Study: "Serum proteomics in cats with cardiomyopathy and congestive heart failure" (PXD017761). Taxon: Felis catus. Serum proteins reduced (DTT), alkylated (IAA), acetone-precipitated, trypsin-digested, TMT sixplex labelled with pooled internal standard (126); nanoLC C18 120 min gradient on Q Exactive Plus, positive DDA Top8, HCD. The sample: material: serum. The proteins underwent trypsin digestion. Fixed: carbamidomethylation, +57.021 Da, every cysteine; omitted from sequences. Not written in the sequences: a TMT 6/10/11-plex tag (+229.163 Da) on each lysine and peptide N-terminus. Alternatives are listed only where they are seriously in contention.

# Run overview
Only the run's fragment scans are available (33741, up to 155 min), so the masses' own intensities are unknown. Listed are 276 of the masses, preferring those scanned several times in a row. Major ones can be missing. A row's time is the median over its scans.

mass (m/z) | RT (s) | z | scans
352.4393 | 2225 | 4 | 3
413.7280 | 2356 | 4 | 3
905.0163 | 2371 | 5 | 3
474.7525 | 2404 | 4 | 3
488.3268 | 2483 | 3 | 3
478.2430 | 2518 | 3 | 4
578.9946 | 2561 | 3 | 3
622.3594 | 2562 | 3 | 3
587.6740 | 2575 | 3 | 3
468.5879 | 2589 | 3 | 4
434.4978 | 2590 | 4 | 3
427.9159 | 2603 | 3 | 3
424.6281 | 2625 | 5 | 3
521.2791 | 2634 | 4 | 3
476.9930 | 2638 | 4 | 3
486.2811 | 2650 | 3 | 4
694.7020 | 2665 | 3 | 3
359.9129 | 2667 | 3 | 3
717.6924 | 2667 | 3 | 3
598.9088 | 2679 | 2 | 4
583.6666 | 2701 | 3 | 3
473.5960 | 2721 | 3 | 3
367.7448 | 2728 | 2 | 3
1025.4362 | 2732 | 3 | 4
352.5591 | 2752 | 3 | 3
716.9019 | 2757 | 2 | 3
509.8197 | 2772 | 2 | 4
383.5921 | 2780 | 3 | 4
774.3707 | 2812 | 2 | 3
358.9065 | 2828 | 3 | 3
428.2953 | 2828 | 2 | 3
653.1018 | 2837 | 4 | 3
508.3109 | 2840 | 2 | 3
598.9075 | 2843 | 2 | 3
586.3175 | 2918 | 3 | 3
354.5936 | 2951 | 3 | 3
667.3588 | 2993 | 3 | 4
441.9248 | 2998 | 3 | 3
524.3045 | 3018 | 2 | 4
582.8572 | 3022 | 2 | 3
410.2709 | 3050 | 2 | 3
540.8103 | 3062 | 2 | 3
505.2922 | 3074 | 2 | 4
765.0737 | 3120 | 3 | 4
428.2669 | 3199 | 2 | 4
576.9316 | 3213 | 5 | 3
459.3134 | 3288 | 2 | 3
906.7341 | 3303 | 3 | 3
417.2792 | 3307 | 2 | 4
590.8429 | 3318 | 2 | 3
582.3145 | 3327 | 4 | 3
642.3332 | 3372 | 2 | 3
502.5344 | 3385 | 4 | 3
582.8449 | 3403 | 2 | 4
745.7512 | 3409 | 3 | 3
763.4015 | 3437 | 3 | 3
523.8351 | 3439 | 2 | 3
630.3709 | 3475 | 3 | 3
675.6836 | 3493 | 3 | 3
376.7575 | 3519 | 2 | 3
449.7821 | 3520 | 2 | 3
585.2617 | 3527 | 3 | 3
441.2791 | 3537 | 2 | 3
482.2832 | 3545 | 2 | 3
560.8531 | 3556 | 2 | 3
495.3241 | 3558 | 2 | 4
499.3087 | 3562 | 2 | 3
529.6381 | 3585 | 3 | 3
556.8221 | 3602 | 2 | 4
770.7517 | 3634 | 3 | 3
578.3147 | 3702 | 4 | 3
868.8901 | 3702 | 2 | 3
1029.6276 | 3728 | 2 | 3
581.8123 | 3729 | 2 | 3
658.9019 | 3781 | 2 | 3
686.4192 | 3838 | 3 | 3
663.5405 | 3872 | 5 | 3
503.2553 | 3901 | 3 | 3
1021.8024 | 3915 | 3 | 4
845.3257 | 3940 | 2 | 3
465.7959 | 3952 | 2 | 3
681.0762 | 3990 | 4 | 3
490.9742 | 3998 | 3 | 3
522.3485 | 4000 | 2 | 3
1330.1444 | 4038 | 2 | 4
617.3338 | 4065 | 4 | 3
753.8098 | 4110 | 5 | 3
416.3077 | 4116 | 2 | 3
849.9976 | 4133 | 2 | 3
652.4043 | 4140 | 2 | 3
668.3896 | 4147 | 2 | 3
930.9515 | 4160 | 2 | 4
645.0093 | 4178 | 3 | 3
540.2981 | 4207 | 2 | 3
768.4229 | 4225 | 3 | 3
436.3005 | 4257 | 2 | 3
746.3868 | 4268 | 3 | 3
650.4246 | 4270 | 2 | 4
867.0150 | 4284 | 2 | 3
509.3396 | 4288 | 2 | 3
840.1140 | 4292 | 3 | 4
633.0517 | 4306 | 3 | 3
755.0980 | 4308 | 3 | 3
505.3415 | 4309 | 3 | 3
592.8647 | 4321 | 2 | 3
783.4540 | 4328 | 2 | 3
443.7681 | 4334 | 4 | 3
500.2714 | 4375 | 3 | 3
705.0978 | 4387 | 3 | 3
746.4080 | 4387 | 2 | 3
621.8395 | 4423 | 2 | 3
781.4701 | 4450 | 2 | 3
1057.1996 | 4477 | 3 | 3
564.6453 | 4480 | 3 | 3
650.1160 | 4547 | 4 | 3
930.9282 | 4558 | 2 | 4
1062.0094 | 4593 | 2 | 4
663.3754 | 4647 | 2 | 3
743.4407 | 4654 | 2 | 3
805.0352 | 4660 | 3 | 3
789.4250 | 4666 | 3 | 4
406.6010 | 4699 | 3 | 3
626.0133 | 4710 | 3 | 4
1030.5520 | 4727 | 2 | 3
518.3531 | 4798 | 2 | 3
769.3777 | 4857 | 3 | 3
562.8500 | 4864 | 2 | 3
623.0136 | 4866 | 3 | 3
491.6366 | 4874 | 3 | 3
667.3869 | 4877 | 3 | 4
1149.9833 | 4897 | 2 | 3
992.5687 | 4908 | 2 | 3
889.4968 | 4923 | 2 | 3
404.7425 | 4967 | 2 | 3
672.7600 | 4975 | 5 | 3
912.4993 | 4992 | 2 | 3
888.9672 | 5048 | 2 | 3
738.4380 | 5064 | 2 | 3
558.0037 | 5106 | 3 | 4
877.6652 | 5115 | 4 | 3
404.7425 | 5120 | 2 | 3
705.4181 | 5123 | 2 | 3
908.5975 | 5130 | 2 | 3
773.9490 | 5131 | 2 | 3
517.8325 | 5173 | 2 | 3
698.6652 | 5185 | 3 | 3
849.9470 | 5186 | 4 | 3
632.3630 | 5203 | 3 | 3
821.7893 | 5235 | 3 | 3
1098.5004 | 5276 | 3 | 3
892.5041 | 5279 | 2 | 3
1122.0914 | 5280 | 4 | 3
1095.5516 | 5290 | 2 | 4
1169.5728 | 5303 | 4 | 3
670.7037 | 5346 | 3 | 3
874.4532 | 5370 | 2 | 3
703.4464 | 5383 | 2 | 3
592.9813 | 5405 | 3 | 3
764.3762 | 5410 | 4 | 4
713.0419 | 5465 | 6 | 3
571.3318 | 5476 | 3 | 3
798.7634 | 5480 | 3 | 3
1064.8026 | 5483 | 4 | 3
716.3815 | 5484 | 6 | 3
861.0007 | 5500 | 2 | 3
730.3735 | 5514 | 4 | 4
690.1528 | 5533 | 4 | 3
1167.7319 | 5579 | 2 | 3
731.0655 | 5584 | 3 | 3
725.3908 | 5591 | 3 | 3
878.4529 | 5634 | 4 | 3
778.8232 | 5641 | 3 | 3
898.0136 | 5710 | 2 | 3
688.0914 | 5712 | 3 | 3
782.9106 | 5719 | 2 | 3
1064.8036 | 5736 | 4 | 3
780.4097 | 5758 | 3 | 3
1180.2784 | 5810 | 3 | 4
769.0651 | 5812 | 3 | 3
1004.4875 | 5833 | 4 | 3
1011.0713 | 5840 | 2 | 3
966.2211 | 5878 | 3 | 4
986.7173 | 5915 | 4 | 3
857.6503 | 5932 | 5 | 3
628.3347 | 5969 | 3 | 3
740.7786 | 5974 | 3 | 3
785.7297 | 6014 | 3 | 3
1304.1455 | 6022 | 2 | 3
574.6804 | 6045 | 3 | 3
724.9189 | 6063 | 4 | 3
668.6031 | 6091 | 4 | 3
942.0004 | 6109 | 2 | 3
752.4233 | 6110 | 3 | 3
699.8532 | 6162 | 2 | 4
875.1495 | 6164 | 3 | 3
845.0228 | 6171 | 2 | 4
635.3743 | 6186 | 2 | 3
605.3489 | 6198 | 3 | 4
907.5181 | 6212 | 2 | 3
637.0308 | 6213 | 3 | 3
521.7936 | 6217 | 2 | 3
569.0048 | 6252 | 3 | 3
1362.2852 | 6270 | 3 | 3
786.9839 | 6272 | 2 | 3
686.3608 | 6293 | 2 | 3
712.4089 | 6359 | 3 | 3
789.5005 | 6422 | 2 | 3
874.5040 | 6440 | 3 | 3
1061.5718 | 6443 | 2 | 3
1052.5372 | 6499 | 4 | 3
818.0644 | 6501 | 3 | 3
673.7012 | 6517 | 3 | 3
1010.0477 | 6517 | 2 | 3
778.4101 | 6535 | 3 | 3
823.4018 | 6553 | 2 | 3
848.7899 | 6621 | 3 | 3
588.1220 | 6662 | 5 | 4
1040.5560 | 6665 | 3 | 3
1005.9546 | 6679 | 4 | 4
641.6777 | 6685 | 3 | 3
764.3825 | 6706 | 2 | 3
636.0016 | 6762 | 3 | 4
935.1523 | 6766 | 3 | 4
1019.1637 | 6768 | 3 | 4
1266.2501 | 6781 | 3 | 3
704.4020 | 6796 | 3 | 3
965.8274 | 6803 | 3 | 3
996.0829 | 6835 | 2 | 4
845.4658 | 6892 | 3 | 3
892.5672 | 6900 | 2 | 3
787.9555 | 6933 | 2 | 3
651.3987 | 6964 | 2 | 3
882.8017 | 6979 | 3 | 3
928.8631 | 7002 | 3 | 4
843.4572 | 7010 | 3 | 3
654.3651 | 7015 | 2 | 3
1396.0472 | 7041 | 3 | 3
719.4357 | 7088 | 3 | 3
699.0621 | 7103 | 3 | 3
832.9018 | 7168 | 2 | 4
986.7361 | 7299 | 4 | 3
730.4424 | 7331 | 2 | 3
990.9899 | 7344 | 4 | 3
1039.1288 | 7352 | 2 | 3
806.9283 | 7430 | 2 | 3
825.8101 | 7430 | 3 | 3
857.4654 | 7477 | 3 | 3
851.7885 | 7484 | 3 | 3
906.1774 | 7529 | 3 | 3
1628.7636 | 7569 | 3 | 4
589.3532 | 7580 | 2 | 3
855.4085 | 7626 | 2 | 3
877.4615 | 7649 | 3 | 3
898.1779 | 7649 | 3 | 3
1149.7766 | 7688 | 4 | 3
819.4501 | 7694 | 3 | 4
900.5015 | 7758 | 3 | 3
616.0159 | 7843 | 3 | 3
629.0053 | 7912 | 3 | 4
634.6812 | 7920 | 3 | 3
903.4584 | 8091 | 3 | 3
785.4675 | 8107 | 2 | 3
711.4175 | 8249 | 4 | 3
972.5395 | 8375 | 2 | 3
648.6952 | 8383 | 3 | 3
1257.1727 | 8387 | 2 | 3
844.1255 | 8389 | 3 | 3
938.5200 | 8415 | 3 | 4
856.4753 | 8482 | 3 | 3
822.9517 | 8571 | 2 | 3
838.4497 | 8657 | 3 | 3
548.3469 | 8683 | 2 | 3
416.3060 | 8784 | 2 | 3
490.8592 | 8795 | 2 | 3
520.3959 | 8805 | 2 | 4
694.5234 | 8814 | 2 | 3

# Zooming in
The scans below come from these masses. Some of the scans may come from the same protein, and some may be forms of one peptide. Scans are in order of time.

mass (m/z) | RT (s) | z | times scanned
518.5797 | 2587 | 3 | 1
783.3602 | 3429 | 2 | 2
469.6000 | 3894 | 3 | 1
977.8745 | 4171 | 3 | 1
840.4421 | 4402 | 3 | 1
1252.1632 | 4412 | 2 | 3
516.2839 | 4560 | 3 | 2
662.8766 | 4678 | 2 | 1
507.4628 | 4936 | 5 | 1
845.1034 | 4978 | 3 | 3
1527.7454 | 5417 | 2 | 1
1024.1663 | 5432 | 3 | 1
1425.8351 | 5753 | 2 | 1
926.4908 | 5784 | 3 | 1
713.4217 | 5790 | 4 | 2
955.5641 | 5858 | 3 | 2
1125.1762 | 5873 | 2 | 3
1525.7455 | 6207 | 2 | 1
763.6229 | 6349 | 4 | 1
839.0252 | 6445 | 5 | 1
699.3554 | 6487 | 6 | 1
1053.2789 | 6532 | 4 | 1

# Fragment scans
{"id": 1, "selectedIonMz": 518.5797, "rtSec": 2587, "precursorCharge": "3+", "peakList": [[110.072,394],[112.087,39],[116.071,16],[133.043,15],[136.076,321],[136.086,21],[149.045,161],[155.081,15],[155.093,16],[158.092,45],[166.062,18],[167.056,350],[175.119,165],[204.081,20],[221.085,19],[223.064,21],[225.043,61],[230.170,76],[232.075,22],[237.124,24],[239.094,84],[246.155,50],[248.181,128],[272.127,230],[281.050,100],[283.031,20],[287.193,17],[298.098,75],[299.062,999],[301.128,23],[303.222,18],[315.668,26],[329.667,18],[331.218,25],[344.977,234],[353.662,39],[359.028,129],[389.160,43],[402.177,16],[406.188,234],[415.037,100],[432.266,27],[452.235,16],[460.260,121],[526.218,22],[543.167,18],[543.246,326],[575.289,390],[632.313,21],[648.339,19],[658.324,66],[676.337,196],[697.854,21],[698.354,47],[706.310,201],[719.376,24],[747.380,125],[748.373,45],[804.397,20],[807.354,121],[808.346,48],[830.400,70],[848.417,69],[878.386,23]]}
Best candidate: TEDTATYHCAR
Match confidence: 75%
Fragment ions:
110.072  immonium H
112.087  immonium R-NH3
133.043  immonium C(cam)
136.076  immonium Y
158.092  y1-NH3
175.119  y1
204.081  int(CA-CO)
230.170  cleaved tag
232.075  int(CA)
246.155  y2
272.127  y4 2+
298.098  int(HC)
301.128  int(YH)
303.222  a1
331.218  b1
353.662  y5 2+
389.160  y3-NH3
402.177  int(TYH)
406.188  y3
432.266  a2
460.260  b2
526.218  y4-NH3
543.246  y4
575.289  b3
648.339  a4
658.324  b4-H2O
676.337  b4
706.310  y5
719.376  a5
747.380  b5
807.354  y6
830.400  b6-H2O
848.417  b6
878.386  y7

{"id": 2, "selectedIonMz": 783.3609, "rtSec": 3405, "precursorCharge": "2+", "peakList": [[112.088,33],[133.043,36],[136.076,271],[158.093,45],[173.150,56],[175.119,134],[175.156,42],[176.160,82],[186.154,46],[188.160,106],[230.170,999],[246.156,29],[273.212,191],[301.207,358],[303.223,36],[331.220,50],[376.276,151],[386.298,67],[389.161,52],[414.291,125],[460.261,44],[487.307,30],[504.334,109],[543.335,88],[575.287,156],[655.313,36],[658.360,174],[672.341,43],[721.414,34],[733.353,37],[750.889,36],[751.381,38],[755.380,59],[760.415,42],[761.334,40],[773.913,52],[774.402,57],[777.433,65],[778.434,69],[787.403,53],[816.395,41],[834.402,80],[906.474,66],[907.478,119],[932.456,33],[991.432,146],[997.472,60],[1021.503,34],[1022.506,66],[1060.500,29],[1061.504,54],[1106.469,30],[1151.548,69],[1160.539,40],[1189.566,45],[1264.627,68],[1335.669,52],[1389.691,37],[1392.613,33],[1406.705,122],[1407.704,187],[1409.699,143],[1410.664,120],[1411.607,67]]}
Best candidate: TEDSATYYCAR
Match confidence: 99%
From: a variant or close relative of Ig-like domain-containing protein (A0ABI7Y1J8)
Fragment ions:
112.088  immonium R-NH3
133.043  immonium C(cam)
136.076  immonium Y
158.093  y1-NH3
175.119  y1
230.170  cleaved tag
246.156  y2
303.223  a1
331.220  b1
389.161  y3-NH3
460.261  b2
575.287  b3
733.353  b5
816.395  b6-H2O
834.402  b6
991.432  y8
997.472  b7
1106.469  y9
1160.539  b8
Likely co-fragmented peptide: AIEDEGSEQK, 2+, precursor 782.42. Ions: y1 376.276, b2 414.291, y2 504.334, b3 543.335, b4 658.360, y5 777.433, b5 787.403, y6 906.474, y7 1021.503, b8 1060.500

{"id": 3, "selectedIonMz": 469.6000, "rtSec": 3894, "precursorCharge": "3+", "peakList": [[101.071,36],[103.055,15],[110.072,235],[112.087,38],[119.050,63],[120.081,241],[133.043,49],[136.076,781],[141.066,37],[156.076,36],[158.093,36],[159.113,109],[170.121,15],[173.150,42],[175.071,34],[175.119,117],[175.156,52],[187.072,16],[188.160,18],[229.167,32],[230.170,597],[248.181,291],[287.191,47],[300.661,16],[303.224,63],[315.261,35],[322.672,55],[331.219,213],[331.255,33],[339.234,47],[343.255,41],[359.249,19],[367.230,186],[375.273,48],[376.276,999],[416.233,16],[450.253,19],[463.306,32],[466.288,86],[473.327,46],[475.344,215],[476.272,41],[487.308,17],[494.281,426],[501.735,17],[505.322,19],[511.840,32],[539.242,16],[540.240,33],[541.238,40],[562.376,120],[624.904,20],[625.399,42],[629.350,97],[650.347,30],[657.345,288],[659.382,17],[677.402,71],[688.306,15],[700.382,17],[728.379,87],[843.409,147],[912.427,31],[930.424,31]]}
Best candidate: TYYADSVK picked at isotope +2
Match confidence: 99%
From: a variant or close relative of Ig-like domain-containing protein (A0ABI7Y1J8)
Fragment ions:
136.076  immonium Y
187.072  int(AD)
230.170  cleaved tag
303.224  a1
331.219  b1
359.249  y1-NH3
376.276  y1
466.288  a2
475.344  y2
476.272  b2-H2O
494.281  b2
562.376  y3
629.350  a3
657.345  b3
677.402  y4
728.379  b4
843.409  b5
912.427  b6-H2O

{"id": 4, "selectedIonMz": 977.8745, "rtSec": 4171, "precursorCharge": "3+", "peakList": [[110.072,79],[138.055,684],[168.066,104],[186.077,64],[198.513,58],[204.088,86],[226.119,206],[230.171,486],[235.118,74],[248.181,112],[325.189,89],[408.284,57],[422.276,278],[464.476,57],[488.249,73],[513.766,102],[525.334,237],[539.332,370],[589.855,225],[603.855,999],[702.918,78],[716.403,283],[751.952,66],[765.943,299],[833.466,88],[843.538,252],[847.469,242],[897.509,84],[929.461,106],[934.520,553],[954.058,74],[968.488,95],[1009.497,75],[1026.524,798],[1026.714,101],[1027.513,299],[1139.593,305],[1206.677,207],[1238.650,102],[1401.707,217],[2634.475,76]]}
Best candidate: AKGQPHEPQVYVLPPAQEELSR
Match confidence: 90%
From: a variant or close relative of Ig-like domain-containing protein (A0ABI7Y1J8)
Fragment ions:
110.072  immonium H
226.119  int(QP)
230.171  cleaved tag
235.118  int(PH)
422.276  b4 2+
488.249  int(PQVY)
513.766  y9 2+
539.332  b6 2+
603.855  b7 2+
716.403  b9 2+
765.943  b10 2+
843.538  b4
847.469  b11 2+
929.461  y8
1009.497  y9-NH3
1026.524  y9
1139.593  y10
1206.677  b7
1238.650  y11
1401.707  y12

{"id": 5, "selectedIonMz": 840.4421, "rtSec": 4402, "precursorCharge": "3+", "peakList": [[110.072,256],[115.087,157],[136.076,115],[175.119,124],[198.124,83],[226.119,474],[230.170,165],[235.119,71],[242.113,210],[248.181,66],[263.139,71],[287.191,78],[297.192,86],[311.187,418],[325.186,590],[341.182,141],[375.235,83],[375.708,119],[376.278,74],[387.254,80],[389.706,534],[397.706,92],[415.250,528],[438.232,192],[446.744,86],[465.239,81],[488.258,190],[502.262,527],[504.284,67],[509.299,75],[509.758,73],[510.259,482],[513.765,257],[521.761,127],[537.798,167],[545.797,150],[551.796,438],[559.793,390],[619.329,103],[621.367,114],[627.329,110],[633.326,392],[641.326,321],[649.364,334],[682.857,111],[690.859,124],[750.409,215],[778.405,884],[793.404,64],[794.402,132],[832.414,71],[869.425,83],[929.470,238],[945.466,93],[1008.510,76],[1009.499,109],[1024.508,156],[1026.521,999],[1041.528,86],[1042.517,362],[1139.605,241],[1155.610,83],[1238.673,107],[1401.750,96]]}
Best candidate: no confident match

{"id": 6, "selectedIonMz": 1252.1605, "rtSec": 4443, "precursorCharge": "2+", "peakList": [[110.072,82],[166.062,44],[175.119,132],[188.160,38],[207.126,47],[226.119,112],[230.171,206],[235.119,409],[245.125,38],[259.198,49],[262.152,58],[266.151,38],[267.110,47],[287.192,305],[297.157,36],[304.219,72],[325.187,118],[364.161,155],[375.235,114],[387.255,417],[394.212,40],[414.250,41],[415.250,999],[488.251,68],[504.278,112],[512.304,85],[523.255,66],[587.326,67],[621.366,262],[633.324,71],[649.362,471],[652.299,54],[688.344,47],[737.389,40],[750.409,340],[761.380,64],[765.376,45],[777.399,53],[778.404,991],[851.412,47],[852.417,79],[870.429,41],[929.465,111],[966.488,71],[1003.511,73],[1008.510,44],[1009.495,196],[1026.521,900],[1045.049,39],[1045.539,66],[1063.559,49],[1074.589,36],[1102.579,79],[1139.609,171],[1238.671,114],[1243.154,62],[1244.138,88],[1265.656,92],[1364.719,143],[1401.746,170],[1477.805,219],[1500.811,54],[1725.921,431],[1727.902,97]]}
Against scan 4, this peptide measures about 428.30 Da lighter. Recurring here: that scan's y8, y9, y10 and y11. Moved by the same mass: that scan's b4 to 415.250 (b2 here).
Best candidate: GQPHEPQVYVLPPAQEELSR
Match confidence: 99%
From: a variant or close relative of Ig-like domain-containing protein (A0ABI7Y1J8)
Fragment ions:
110.072  immonium H
175.119  y1
207.126  int(PH-CO)
226.119  int(QP)
230.171  cleaved tag
235.119  int(PH)
245.125  y2-NH3
259.198  a1
262.152  y2
266.151  int(PPA)
267.110  int(HE)
287.192  b1
297.157  int(PAQ)
325.187  int(PQV)
364.161  int(PHE)
375.235  y3
387.255  a2
415.250  b2
488.251  int(PQVY)
504.278  y4
512.304  b3
523.255  int(PPAQE)
621.366  a4
633.324  y5
649.362  b4
652.299  int(PPAQEE)
688.344  int(PHEPQV)
750.409  a5
761.380  y6
778.404  b5
929.465  y8
1003.511  b7
1008.510  y9-H2O
1009.495  y9-NH3
1026.521  y9
1045.049  y18 2+
1074.589  a8
1102.579  b8
1139.609  y10
1238.671  y11
1243.154  p-H2O 2+
1265.656  b9
1364.719  b10
1401.746  y12
1477.805  b11
1500.811  y13
1725.921  y15

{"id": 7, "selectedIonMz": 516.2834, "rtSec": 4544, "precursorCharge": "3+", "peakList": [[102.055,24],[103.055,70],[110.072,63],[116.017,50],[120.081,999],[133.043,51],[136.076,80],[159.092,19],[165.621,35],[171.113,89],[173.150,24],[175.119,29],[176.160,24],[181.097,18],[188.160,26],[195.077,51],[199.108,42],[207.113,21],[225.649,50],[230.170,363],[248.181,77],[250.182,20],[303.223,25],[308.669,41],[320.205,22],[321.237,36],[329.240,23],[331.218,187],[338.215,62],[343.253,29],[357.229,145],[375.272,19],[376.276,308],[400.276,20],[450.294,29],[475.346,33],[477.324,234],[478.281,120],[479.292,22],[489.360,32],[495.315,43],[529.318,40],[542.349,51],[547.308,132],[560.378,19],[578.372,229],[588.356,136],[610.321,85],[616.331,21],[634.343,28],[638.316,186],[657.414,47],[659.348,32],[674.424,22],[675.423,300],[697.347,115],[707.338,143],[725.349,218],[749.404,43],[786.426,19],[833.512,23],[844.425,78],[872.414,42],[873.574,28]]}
Best candidate: TFCSFPTTK
Match confidence: 99%
From: Hemoglobin subunit alpha (HBA, P07405) (or a close relative)
Fragment ions:
120.081  immonium F
133.043  immonium C(cam)
171.113  int(PT-CO)
181.097  int(PT-H2O)
199.108  int(PT)
230.170  cleaved tag
303.223  a1
331.218  b1
338.215  y4 2+
376.276  y1
450.294  a2
477.324  y2
478.281  b2
578.372  y3
610.321  a3
638.316  b3
657.414  y4-H2O
675.423  y4
707.338  b4-H2O
725.349  b4
844.425  a5
872.414  b5

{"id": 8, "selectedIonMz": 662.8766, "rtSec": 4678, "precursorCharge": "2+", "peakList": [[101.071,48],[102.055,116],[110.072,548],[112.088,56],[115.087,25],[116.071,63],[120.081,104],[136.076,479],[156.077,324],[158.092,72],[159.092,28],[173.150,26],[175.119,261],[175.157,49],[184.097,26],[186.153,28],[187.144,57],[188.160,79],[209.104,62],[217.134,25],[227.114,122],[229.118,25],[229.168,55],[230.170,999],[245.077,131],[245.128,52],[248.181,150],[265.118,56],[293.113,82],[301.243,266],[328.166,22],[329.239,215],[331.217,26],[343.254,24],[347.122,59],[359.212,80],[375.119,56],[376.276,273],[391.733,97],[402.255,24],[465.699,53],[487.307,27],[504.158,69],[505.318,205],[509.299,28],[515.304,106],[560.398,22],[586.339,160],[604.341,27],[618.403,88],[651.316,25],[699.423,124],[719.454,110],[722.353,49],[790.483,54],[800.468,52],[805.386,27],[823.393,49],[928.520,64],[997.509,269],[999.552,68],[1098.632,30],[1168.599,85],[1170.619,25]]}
Best candidate: VADALTQAVAH
Match confidence: 99%
From: Hemoglobin subunit alpha (HBA, P07405) (or a close relative)
Fragment ions:
101.071  immonium Q
110.072  immonium H
156.077  y1
209.104  y2-H2O
227.114  y2
230.170  cleaved tag
301.243  a1
329.239  b1
487.307  a3
515.304  b3
586.339  b4
699.423  b5
800.468  b6
928.520  b7
999.552  b8
1098.632  b9

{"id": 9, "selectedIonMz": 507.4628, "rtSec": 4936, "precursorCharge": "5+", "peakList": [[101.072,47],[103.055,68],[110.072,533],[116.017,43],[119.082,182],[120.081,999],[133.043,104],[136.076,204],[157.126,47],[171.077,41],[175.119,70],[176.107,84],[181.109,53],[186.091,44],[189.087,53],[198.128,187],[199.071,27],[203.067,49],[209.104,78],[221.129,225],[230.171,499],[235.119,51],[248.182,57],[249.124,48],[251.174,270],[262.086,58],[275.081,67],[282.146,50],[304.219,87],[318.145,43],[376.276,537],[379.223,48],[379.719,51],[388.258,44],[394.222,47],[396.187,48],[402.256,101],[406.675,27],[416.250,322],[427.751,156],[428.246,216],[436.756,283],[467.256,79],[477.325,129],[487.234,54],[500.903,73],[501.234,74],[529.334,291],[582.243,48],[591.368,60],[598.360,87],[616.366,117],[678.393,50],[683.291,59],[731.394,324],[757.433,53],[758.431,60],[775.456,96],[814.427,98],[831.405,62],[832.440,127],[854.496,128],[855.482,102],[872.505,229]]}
Best candidate: WLSDTFTCNVAHPPSNTK
Match confidence: 99%
From: a variant or close relative of Ig-like domain-containing protein (A0ABI7Y1J8)
Fragment ions:
110.072  immonium H
120.081  immonium F
133.043  immonium C(cam)
181.109  int(AH-CO)
203.067  int(SD)
209.104  int(AH)
221.129  int(TF-CO)
230.171  cleaved tag
235.119  int(HP)
249.124  int(TF)
262.086  int(TC)
275.081  int(CN)
282.146  int(PPS)
376.276  y1
379.223  y5-H2O 2+
379.719  y5-NH3 2+
388.258  a1
396.187  int(PPSN)
416.250  b1
427.751  y6-H2O 2+
428.246  y6-NH3 2+
436.756  y6 2+
477.325  y2
529.334  b2
591.368  y3
598.360  b3-H2O
616.366  b3
678.393  y4
731.394  b4
758.431  y5-NH3
775.456  y5
814.427  b5-H2O
831.405  b12 2+
832.440  b5
854.496  y6-H2O
855.482  y6-NH3
872.505  y6

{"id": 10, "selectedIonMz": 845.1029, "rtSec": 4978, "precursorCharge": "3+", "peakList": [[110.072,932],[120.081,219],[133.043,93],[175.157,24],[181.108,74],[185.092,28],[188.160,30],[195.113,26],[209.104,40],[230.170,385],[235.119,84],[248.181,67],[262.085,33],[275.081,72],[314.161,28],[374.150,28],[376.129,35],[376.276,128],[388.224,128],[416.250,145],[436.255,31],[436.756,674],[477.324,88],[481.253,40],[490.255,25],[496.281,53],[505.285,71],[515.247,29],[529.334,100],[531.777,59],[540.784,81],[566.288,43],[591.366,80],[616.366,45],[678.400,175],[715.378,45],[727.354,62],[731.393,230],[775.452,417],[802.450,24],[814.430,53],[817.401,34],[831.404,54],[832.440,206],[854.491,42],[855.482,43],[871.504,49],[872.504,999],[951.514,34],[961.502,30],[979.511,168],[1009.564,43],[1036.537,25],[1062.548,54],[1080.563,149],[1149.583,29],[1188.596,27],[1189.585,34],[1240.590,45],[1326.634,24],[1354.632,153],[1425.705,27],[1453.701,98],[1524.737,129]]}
Same neutral mass as scan 9, at another charge. Shared peaks include scan 9's b12 2+, y1, y2, y3, y4, y5, y6 and y6 2+.
Best candidate: WLSDTFTCNVAHPPSNTK
Match confidence: 99%
From: a variant or close relative of Ig-like domain-containing protein (A0ABI7Y1J8)
Fragment ions:
110.072  immonium H
120.081  immonium F
133.043  immonium C(cam)
181.108  int(AH-CO)
185.092  int(PS)
195.113  int(PP)
209.104  int(AH)
230.170  cleaved tag
235.119  int(HP)
262.085  int(TC)
275.081  int(CN)
374.150  int(CNV)
376.129  int(TCN)
376.276  y1
416.250  b1
436.756  y6 2+
477.324  y2
496.281  y7-H2O 2+
505.285  y7 2+
529.334  b2
591.366  y3
616.366  b3
678.400  y4
731.393  b4
775.452  y5
814.430  b5-H2O
831.404  b12 2+
832.440  b5
854.491  y6-H2O
855.482  y6-NH3
872.504  y6
951.514  a6
961.502  b6-H2O
979.511  b6
1009.564  y7
1062.548  b7-H2O
1080.563  b7
1240.590  b8
1326.634  a9
1354.632  b9
1425.705  a10
1453.701  b10
1524.737  b11

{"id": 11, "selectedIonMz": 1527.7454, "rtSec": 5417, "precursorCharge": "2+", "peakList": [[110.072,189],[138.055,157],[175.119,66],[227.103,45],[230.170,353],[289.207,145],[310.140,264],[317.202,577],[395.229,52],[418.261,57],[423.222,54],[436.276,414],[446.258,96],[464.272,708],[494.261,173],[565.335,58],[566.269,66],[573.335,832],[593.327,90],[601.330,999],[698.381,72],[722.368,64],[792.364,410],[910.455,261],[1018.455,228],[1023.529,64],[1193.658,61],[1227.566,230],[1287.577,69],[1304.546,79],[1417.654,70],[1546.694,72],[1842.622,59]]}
Best candidate: SFHPPDIAVEWEITGQPEPENNYR
Match confidence: 99%
From: a variant or close relative of Ig-like domain-containing protein (A0ABI7Y1J8)
Fragment ions:
110.072  immonium H
175.119  y1
227.103  int(PE)
230.170  cleaved tag
289.207  a1
310.140  int(PPD)
317.202  b1
423.222  int(PPDI)
436.276  a2
446.258  b2-H2O
464.272  b2
494.261  int(PPDIA)
566.269  y4
573.335  a3
593.327  int(PPDIAV)
601.330  b3
698.381  b4
792.364  y6
910.455  b6
1018.455  y8
1023.529  b7
1193.658  b9
1227.566  y21 2+
1287.577  y11-NH3
1417.654  y12
1546.694  y13

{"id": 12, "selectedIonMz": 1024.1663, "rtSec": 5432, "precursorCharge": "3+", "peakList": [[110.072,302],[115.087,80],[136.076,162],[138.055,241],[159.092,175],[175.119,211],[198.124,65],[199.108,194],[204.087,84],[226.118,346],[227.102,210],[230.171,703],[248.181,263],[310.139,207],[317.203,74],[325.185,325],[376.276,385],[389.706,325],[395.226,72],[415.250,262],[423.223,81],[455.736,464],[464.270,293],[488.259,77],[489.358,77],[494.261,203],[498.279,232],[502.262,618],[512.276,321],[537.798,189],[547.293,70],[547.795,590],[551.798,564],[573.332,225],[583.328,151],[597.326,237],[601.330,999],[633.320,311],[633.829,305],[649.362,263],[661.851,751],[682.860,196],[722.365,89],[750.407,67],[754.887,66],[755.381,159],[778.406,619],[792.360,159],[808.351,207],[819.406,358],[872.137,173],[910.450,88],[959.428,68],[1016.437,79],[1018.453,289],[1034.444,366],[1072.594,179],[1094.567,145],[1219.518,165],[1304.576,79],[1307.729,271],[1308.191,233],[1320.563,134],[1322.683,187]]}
Best candidate: SFHPPDIAVEWEITGQP[Oxidation]EPENNYR
Match confidence: 45%
Competing matches: SFHPPDIAVEWEITGQPEP[Oxidation]ENNYR (confidence 25%)
These differ only in where the modification sits.
From: a variant or close relative of Ig-like domain-containing protein (A0ABI7Y1J8), if the peptide is right
Fragment ions, assuming the first:
110.072  immonium H
136.076  immonium Y
159.092  immonium W
175.119  y1
199.108  int(EP-CO)
227.102  int(EP)
230.171  cleaved tag
310.139  int(PPD)
317.203  b1
423.223  int(PPDI)
455.736  b6 2+
464.270  b2
494.261  int(PPDIA)
512.276  b7 2+
547.795  b8 2+
573.332  a3
583.328  b3-H2O
597.326  b9 2+
601.330  b3
661.851  b10 2+
754.887  b11 2+
792.360  y6
819.406  b12 2+
910.450  b6
1016.437  y8-H2O
1034.444  y8
1094.567  b8
1219.518  y10
1320.563  y11
1322.683  b10

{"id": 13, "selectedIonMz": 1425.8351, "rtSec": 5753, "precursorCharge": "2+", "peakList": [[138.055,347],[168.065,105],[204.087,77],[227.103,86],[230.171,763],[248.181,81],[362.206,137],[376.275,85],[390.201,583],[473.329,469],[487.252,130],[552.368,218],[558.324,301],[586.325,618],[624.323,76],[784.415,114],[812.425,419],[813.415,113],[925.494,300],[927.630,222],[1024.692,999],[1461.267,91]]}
Best candidate: CPVPEIPGGPSVFIFPPKPK
Match confidence: 90%
From: a variant or close relative of Ig-like domain-containing protein (A0ABI7Y1J8)
Fragment ions:
227.103  int(PE)
230.171  cleaved tag
362.206  a1
376.275  y1
390.201  b1
473.329  y2
487.252  b2
552.368  int(PPK)
558.324  a3
586.325  b3
812.425  b5
925.494  b6
927.630  y4
1024.692  y5

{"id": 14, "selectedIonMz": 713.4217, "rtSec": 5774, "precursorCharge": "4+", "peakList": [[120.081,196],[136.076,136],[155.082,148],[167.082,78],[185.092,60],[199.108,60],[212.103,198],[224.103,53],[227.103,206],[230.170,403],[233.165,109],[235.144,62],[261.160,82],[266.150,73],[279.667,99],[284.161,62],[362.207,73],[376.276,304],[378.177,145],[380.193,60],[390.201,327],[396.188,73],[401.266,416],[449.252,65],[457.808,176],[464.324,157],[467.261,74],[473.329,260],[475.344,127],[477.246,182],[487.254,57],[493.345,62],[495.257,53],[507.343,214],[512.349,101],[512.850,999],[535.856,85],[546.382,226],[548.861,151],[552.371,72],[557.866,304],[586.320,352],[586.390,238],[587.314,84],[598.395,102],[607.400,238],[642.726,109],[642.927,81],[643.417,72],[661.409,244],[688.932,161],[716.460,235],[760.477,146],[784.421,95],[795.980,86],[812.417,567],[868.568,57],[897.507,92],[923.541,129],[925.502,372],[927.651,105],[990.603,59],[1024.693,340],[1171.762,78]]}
The same neutral mass as scan 13, at another charge and at about the same time. Shared peaks include scan 13's b1, b2, b3, b5, b6, y1, y2 and y5.
Best candidate: CPVPEIPGGPSVFIFPPKPK
Match confidence: 99%
From: a variant or close relative of Ig-like domain-containing protein (A0ABI7Y1J8)
Fragment ions:
120.081  immonium F
155.082  int(PG)
167.082  int(PS-H2O)
185.092  int(PS)
199.108  int(PE-CO)
212.103  int(PGG)
227.103  int(PE)
230.170  cleaved tag
233.165  int(FI-CO)
261.160  int(FI)
266.150  int(PSV-H2O)
284.161  int(PSV)
362.207  a1
376.276  y1
390.201  b1
396.188  int(PGGPS)
464.324  y4 2+
473.329  y2
487.254  b2
495.257  int(PGGPSV)
512.850  y5 2+
552.371  int(PPK)
586.320  b3
586.390  y6 2+
642.726  y14 3+
642.927  y7 2+
716.460  y8 2+
784.421  a5
812.417  b5
897.507  a6
925.502  b6
1024.693  y5
1171.762  y6
Likely co-fragmented peptide: VKDLVTVYVDAVK, 3+, precursor 712.78. Ions: y2 475.344, y3 546.382, y4 661.409, y5 760.477, y6 923.541

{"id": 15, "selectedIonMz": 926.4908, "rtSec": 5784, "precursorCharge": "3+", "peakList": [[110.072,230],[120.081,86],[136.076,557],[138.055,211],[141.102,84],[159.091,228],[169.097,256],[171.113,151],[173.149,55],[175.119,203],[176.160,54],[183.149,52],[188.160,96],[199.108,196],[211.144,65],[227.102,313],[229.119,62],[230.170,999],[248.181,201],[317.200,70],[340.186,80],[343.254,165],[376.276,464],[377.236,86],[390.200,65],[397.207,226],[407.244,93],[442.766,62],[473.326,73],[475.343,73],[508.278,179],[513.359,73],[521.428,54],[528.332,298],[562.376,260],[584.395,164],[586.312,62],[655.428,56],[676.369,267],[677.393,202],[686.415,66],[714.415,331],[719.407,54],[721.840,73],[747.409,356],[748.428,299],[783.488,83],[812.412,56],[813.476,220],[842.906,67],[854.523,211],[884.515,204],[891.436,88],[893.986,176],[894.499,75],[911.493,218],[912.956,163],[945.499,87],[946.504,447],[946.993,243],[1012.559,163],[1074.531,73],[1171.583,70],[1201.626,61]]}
Best candidate: GLQWVSGISYDGTNTGYADSVK picked at isotope +1
Match confidence: 80%
Competing matches: GLQWVSGISYDGTN[Deamidated]TGYADSVK (confidence 5%)
Deamidation and a 13C precursor both add about 1 Da.
From: a variant or close relative of Ig-like domain-containing protein (A0ABI7Y1J8)
Fragment ions, assuming the first:
136.076  immonium Y
159.091  immonium W
230.170  cleaved tag
376.276  y1
475.343  y2
528.332  b3
562.376  y3
677.393  y4
686.415  a4
714.415  b4
748.428  y5
813.476  b5
911.493  y6

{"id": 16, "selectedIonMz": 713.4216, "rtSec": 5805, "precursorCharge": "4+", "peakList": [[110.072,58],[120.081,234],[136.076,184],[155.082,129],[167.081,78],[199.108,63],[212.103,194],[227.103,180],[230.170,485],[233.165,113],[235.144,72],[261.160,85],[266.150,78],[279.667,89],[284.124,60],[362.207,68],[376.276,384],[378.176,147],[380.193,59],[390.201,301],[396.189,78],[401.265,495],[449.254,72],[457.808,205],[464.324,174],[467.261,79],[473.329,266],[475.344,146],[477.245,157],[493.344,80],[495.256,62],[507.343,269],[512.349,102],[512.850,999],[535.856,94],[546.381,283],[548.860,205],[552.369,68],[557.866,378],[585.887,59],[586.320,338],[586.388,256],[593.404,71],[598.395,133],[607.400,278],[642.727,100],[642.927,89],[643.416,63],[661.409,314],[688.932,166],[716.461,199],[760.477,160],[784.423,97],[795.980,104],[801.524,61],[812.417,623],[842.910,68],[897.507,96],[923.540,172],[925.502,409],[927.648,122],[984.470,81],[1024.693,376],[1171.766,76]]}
The same precursor as scan 14. Recurring here: scan 14's y4 2+, y5, y5 2+, y6, y6 2+, y7 2+, y8 2+ and y14 3+.
Best candidate: CPVPEIPGGPSVFIFPPKPK
Match confidence: 99%
From: a variant or close relative of Ig-like domain-containing protein (A0ABI7Y1J8)
Fragment ions:
120.081  immonium F
155.082  int(PG)
199.108  int(PE-CO)
212.103  int(PGG)
227.103  int(PE)
230.170  cleaved tag
233.165  int(FI-CO)
261.160  int(FI)
362.207  a1
376.276  y1
390.201  b1
396.189  int(PGGPS)
464.324  y4 2+
473.329  y2
495.256  int(PGGPSV)
512.850  y5 2+
552.369  int(PPK)
586.320  b3
586.388  y6 2+
642.727  y14 3+
642.927  y7 2+
716.461  y8 2+
784.423  a5
812.417  b5
897.507  a6
925.502  b6
927.648  y4
1024.693  y5
1171.766  y6
Likely co-fragmented peptide: VKDLVTVYVDAVK, 3+, precursor 712.78. Ions: y2 475.344, y3 546.381, y4 661.409, y5 760.477, b3 801.524, y6 923.540

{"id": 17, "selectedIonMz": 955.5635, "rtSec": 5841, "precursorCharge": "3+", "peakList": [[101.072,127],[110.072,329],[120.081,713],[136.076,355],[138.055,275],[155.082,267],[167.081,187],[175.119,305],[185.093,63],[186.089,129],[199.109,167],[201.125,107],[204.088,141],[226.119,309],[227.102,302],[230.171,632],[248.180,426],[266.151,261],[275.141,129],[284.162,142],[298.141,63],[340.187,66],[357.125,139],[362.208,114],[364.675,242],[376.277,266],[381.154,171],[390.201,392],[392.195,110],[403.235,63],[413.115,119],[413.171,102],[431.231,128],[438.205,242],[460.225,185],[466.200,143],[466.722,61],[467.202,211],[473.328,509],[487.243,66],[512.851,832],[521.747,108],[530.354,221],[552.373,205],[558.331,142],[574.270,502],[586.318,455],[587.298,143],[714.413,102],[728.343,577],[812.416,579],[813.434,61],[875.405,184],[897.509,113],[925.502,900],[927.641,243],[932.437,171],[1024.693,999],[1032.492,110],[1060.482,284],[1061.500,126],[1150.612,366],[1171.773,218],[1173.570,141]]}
Best candidate: CPVPEIPGAPSVFIFPPKPK
Match confidence: 99%
From: a variant or close relative of Ig-like domain-containing protein (A0ABI7Y1J8)
Fragment ions:
120.081  immonium F
155.082  int(PG)
167.081  int(PS-H2O)
185.093  int(PS)
199.109  int(PE-CO)
226.119  int(PGA)
227.102  int(PE)
230.171  cleaved tag
266.151  int(PSV-H2O)
284.162  int(PSV)
340.187  int(PEI)
362.208  a1
376.277  y1
390.201  b1
431.231  int(PSVF)
473.328  y2
512.851  y5 2+
552.373  int(PPK)
558.331  a3
586.318  b3
812.416  b5
897.509  a6
925.502  b6
927.641  y4
1024.693  y5
1150.612  b9

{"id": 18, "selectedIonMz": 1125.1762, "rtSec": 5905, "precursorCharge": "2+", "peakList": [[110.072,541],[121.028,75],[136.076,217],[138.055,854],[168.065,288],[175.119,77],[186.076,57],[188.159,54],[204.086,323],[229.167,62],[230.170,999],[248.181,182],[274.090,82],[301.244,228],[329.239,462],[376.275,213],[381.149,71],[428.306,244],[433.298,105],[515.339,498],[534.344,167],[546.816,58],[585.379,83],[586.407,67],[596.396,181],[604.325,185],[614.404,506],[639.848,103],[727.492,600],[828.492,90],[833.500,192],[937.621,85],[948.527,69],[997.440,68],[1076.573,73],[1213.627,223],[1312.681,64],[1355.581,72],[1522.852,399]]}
Best candidate: VVSVLPIVHQDWLTGK
Match confidence: 99%
From: a variant or close relative of Ig-like domain-containing protein (A0ABI7Y1J8)
Fragment ions:
110.072  immonium H
230.170  cleaved tag
301.244  a1
329.239  b1
376.275  y1
381.149  int(HQD)
428.306  b2
433.298  y2
515.339  b3
534.344  y3
586.407  a4
596.396  b4-H2O
614.404  b4
727.492  b5
833.500  y5
937.621  b7
948.527  y6
1076.573  y7
1522.852  y11

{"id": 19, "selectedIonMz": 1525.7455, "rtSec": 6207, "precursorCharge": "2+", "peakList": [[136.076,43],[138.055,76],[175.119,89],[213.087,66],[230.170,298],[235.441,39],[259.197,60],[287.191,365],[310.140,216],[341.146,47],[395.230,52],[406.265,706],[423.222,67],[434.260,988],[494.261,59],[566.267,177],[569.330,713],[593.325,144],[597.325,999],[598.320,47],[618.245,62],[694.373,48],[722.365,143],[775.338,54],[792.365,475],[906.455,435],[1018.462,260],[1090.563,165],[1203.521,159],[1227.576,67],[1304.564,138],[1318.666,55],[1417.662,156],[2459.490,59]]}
Best candidate: GFYPPDIAVEWEITGQPEPENNYR
Match confidence: 99%
From: a variant or close relative of Ig-like domain-containing protein (A0ABI7Y1J8)
Fragment ions:
136.076  immonium Y
175.119  y1
213.087  int(PD)
230.170  cleaved tag
259.197  a1
287.191  b1
310.140  int(PPD)
341.146  int(PEN)
406.265  a2
423.222  int(PPDI)
434.260  b2
494.261  int(PPDIA)
566.267  y4
569.330  a3
593.325  int(PPDIAV)
597.325  b3
694.373  b4
775.338  y6-NH3
792.365  y6
906.455  b6
1018.462  y8
1090.563  b8
1203.521  y10
1227.576  y21 2+
1304.564  y11
1318.666  b10
1417.662  y12

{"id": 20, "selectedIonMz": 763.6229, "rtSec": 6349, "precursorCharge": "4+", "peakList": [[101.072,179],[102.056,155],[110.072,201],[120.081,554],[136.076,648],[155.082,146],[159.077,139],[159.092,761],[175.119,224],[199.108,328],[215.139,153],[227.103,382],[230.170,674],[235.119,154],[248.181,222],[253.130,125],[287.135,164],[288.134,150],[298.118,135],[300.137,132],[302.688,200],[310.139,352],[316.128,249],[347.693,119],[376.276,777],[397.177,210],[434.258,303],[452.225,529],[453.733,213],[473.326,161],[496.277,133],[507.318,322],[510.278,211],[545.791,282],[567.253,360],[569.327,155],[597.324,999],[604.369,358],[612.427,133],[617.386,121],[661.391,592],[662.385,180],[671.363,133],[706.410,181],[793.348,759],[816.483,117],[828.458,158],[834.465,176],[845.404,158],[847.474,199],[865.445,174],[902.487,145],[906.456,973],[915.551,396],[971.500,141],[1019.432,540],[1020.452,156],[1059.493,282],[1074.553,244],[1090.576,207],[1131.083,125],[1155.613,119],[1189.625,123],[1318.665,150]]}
Compared with scan 19, this peptide measures about 0.99 Da heavier. Recurring here: scan 19's b2, b3, b6, b8 and y1. Moved by the same mass: that scan's y4 to 567.253, y6 to 793.348, y8 to 1019.432.
Best candidate: GFYPPDIAVEWEITGQPEPEN[Deamidated]NYR
Match confidence: 90%
From: a variant or close relative of Ig-like domain-containing protein (A0ABI7Y1J8)
Fragment ions:
101.072  immonium Q
102.056  immonium E
120.081  immonium F
136.076  immonium Y
159.077  int(TG)
159.092  immonium W
175.119  y1
199.108  int(PE-CO)
215.139  int(IT)
227.103  int(PE)
230.170  cleaved tag
287.135  int(TGQ)
288.134  int(EW-CO)
298.118  int(EW-H2O)
310.139  int(PPD)
316.128  int(EW)
397.177  y6 2+
434.258  b2
452.225  y3
496.277  int(PDIAV)
567.253  y4
569.327  a3
597.324  b3
793.348  y6
906.456  b6
1019.432  y8
1090.576  b8

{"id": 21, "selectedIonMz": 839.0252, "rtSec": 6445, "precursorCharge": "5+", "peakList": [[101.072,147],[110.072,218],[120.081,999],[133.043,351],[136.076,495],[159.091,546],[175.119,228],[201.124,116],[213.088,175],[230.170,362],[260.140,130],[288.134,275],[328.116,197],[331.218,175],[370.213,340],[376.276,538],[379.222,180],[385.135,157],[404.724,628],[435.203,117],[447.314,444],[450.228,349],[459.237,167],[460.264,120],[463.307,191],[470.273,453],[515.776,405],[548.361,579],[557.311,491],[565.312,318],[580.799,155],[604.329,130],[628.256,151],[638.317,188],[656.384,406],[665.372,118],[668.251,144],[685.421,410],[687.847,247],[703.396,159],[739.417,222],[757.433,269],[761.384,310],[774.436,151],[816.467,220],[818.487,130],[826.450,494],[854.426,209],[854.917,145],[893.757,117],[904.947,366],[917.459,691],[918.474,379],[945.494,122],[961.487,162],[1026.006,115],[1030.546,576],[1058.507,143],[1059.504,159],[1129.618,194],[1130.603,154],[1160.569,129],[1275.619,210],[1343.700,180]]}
Best candidate: TPEVTCLVVDLGPDDSNVQITWFVDNTEMHTAK picked at isotope +1
Match confidence: 55%
Competing matches: TPEVTCLVVDLGPDDSDVQITWFVDNTEMHTAK (confidence 35%)
Different peptides fit this precursor.
From: IgG constant region (A0A291NHE9), if the peptide is right
Fragment ions, assuming the first:
101.072  immonium Q
110.072  immonium H
120.081  immonium F
133.043  immonium C(cam)
159.091  immonium W
201.124  int(VT)
213.088  int(PD)
230.170  cleaved tag
260.140  int(TW-CO)
288.134  int(TW)
328.116  int(PDD)
331.218  b1
376.276  y1
385.135  int(GPDD)
435.203  int(TWF)
447.314  y2
548.361  y3
557.311  b3
580.799  y8 2+
628.256  int(PDDSNV)
638.317  y9 2+
656.384  b4
685.421  y4
687.847  y10 2+
739.417  b5-H2O
757.433  b5
761.384  y11 2+
816.467  y5
854.426  y12 2+
904.947  y13 2+
917.459  b6
945.494  y6
961.487  y14 2+
1030.546  b7
1129.618  b8
1275.619  y9
1343.700  b10

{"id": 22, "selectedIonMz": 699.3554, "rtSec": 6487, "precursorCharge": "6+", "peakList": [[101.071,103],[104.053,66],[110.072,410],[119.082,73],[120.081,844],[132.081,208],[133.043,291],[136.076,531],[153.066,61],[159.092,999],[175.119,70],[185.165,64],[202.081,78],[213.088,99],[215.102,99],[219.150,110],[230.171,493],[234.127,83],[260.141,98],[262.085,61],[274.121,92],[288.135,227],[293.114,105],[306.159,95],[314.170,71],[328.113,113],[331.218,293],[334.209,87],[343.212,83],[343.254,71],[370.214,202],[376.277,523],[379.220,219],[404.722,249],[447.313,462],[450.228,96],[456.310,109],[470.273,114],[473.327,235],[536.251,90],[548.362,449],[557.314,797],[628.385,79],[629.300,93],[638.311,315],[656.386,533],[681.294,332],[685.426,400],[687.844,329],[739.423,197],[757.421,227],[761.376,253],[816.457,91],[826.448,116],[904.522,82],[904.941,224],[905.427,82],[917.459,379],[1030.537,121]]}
Best candidate: TPEVTCLVVDLGPDDSNVQITWFVDNTEMHTAK picked at isotope +1
Match confidence: 55%
Competing matches: TPEVTCLVVDLGPDDSDVQITWFVDNTEMHTAK (confidence 35%)
Different peptides fit this precursor.
From: IgG constant region (A0A291NHE9), if the peptide is right
Fragment ions, assuming the first:
101.071  immonium Q
104.053  immonium M
110.072  immonium H
120.081  immonium F
133.043  immonium C(cam)
159.092  immonium W
202.081  int(SN)
213.088  int(PD)
215.102  int(VD)
230.171  cleaved tag
260.141  int(TW-CO)
262.085  int(TC)
274.121  int(CL)
288.135  int(TW)
314.170  int(VVD)
328.113  int(PDD)
331.218  b1
334.209  y4-H2O 2+
343.212  y4 2+
376.277  y1
447.313  y2
548.362  y3
557.314  b3
628.385  a4
629.300  y9-H2O 2+
638.311  y9 2+
656.386  b4
685.426  y4
687.844  y10 2+
739.423  b5-H2O
757.421  b5
761.376  y11 2+
816.457  y5
904.941  y13 2+
917.459  b6
1030.537  b7

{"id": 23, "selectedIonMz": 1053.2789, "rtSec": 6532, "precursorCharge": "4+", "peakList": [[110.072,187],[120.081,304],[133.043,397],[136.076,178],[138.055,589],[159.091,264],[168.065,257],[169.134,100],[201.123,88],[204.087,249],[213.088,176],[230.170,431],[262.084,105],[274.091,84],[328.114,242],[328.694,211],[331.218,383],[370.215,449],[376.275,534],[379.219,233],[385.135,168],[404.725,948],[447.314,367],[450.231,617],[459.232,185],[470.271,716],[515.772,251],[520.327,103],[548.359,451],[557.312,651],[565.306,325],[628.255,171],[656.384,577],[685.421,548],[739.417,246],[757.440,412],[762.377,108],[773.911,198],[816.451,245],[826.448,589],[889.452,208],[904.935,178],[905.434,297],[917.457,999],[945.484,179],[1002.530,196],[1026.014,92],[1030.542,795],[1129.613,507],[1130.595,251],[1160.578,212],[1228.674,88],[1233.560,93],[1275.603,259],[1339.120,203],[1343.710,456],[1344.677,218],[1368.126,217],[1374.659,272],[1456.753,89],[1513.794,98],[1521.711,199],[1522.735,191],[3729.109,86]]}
Best candidate: TPEVTCLVVDLGP[Oxidation]DDSDVQITWFVDNTEMHTAK picked at isotope +3
Match confidence: 95%
From: a variant or close relative of Ig-like domain-containing protein (A0ABI7Y1J8)
Fragment ions:
110.072  immonium H
120.081  immonium F
133.043  immonium C(cam)
159.091  immonium W
201.123  int(VT)
230.170  cleaved tag
262.084  int(TC)
331.218  b1
376.275  y1
447.314  y2
548.359  y3
557.312  b3
656.384  b4
685.421  y4
739.417  b5-H2O
757.440  b5
816.451  y5
904.935  y13 2+
905.434  y13 2+ 13C
917.457  b6
945.484  y6
1030.542  b7
1129.613  b8
1160.578  y8
1228.674  b9
1275.603  y9
1339.120  y21-NH3 2+
1343.710  b10
1513.794  b12

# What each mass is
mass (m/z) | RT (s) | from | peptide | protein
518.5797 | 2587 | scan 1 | TEDTATYHCAR (uncertain) | -
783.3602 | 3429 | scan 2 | TEDSATYYCAR | a variant or close relative of Ig-like domain-containing protein (A0ABI7Y1J8)
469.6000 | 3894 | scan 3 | TYYADSVK picked at isotope +2 | a variant or close relative of Ig-like domain-containing protein (A0ABI7Y1J8)
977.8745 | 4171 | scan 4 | AKGQPHEPQVYVLPPAQEELSR | a variant or close relative of Ig-like domain-containing protein (A0ABI7Y1J8)
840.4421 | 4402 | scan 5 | unknown | -
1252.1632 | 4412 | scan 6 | GQPHEPQVYVLPPAQEELSR | a variant or close relative of Ig-like domain-containing protein (A0ABI7Y1J8)
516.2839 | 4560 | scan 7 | TFCSFPTTK | HBA (or a close relative)
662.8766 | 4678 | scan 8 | VADALTQAVAH | HBA (or a close relative)
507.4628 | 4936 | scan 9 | WLSDTFTCNVAHPPSNTK | a variant or close relative of Ig-like domain-containing protein (A0ABI7Y1J8)
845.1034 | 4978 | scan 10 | WLSDTFTCNVAHPPSNTK | a variant or close relative of Ig-like domain-containing protein (A0ABI7Y1J8)
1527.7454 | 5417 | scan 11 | SFHPPDIAVEWEITGQPEPENNYR | a variant or close relative of Ig-like domain-containing protein (A0ABI7Y1J8)
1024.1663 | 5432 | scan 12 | SFHPPDIAVEWEITGQP[Oxidation]EPENNYR (only a guess) | a variant or close relative of Ig-like domain-containing protein (A0ABI7Y1J8), if the peptide is right
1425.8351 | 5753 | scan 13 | CPVPEIPGGPSVFIFPPKPK | a variant or close relative of Ig-like domain-containing protein (A0ABI7Y1J8)
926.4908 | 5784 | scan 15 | GLQWVSGISYDGTNTGYADSVK picked at isotope +1 (uncertain) | a variant or close relative of Ig-like domain-containing protein (A0ABI7Y1J8)
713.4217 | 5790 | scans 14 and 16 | CPVPEIPGGPSVFIFPPKPK | a variant or close relative of Ig-like domain-containing protein (A0ABI7Y1J8)
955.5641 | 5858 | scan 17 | CPVPEIPGAPSVFIFPPKPK | a variant or close relative of Ig-like domain-containing protein (A0ABI7Y1J8)
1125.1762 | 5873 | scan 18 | VVSVLPIVHQDWLTGK | a variant or close relative of Ig-like domain-containing protein (A0ABI7Y1J8)
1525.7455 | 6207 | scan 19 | GFYPPDIAVEWEITGQPEPENNYR | a variant or close relative of Ig-like domain-containing protein (A0ABI7Y1J8)
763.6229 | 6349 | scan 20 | GFYPPDIAVEWEITGQPEPEN[Deamidated]NYR | a variant or close relative of Ig-like domain-containing protein (A0ABI7Y1J8)
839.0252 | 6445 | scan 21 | TPEVTCLVVDLGPDDSNVQITWFVDNTEMHTAK picked at isotope +1 (uncertain) | IgG constant region (A0A291NHE9), if the peptide is right
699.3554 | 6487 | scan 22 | TPEVTCLVVDLGPDDSNVQITWFVDNTEMHTAK picked at isotope +1 (uncertain) | IgG constant region (A0A291NHE9), if the peptide is right
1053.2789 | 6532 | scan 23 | TPEVTCLVVDLGP[Oxidation]DDSDVQITWFVDNTEMHTAK picked at isotope +3 | a variant or close relative of Ig-like domain-containing protein (A0ABI7Y1J8)

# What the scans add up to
- Scans 2, 3, 4, 6, 9, 10, 11, 13, 14, 15, 16, 17, 18, 19, 20 and 23: 12 peptides of Ig-like domain-containing protein (A0ABI7Y1J8) or of its close relatives. Scan 12 may belong here too.
- Scans 7 and 8: 2 peptides of Hemoglobin subunit alpha (HBA, P07405). These scans cover residues 32-40 and 62-72 of its 141 residues.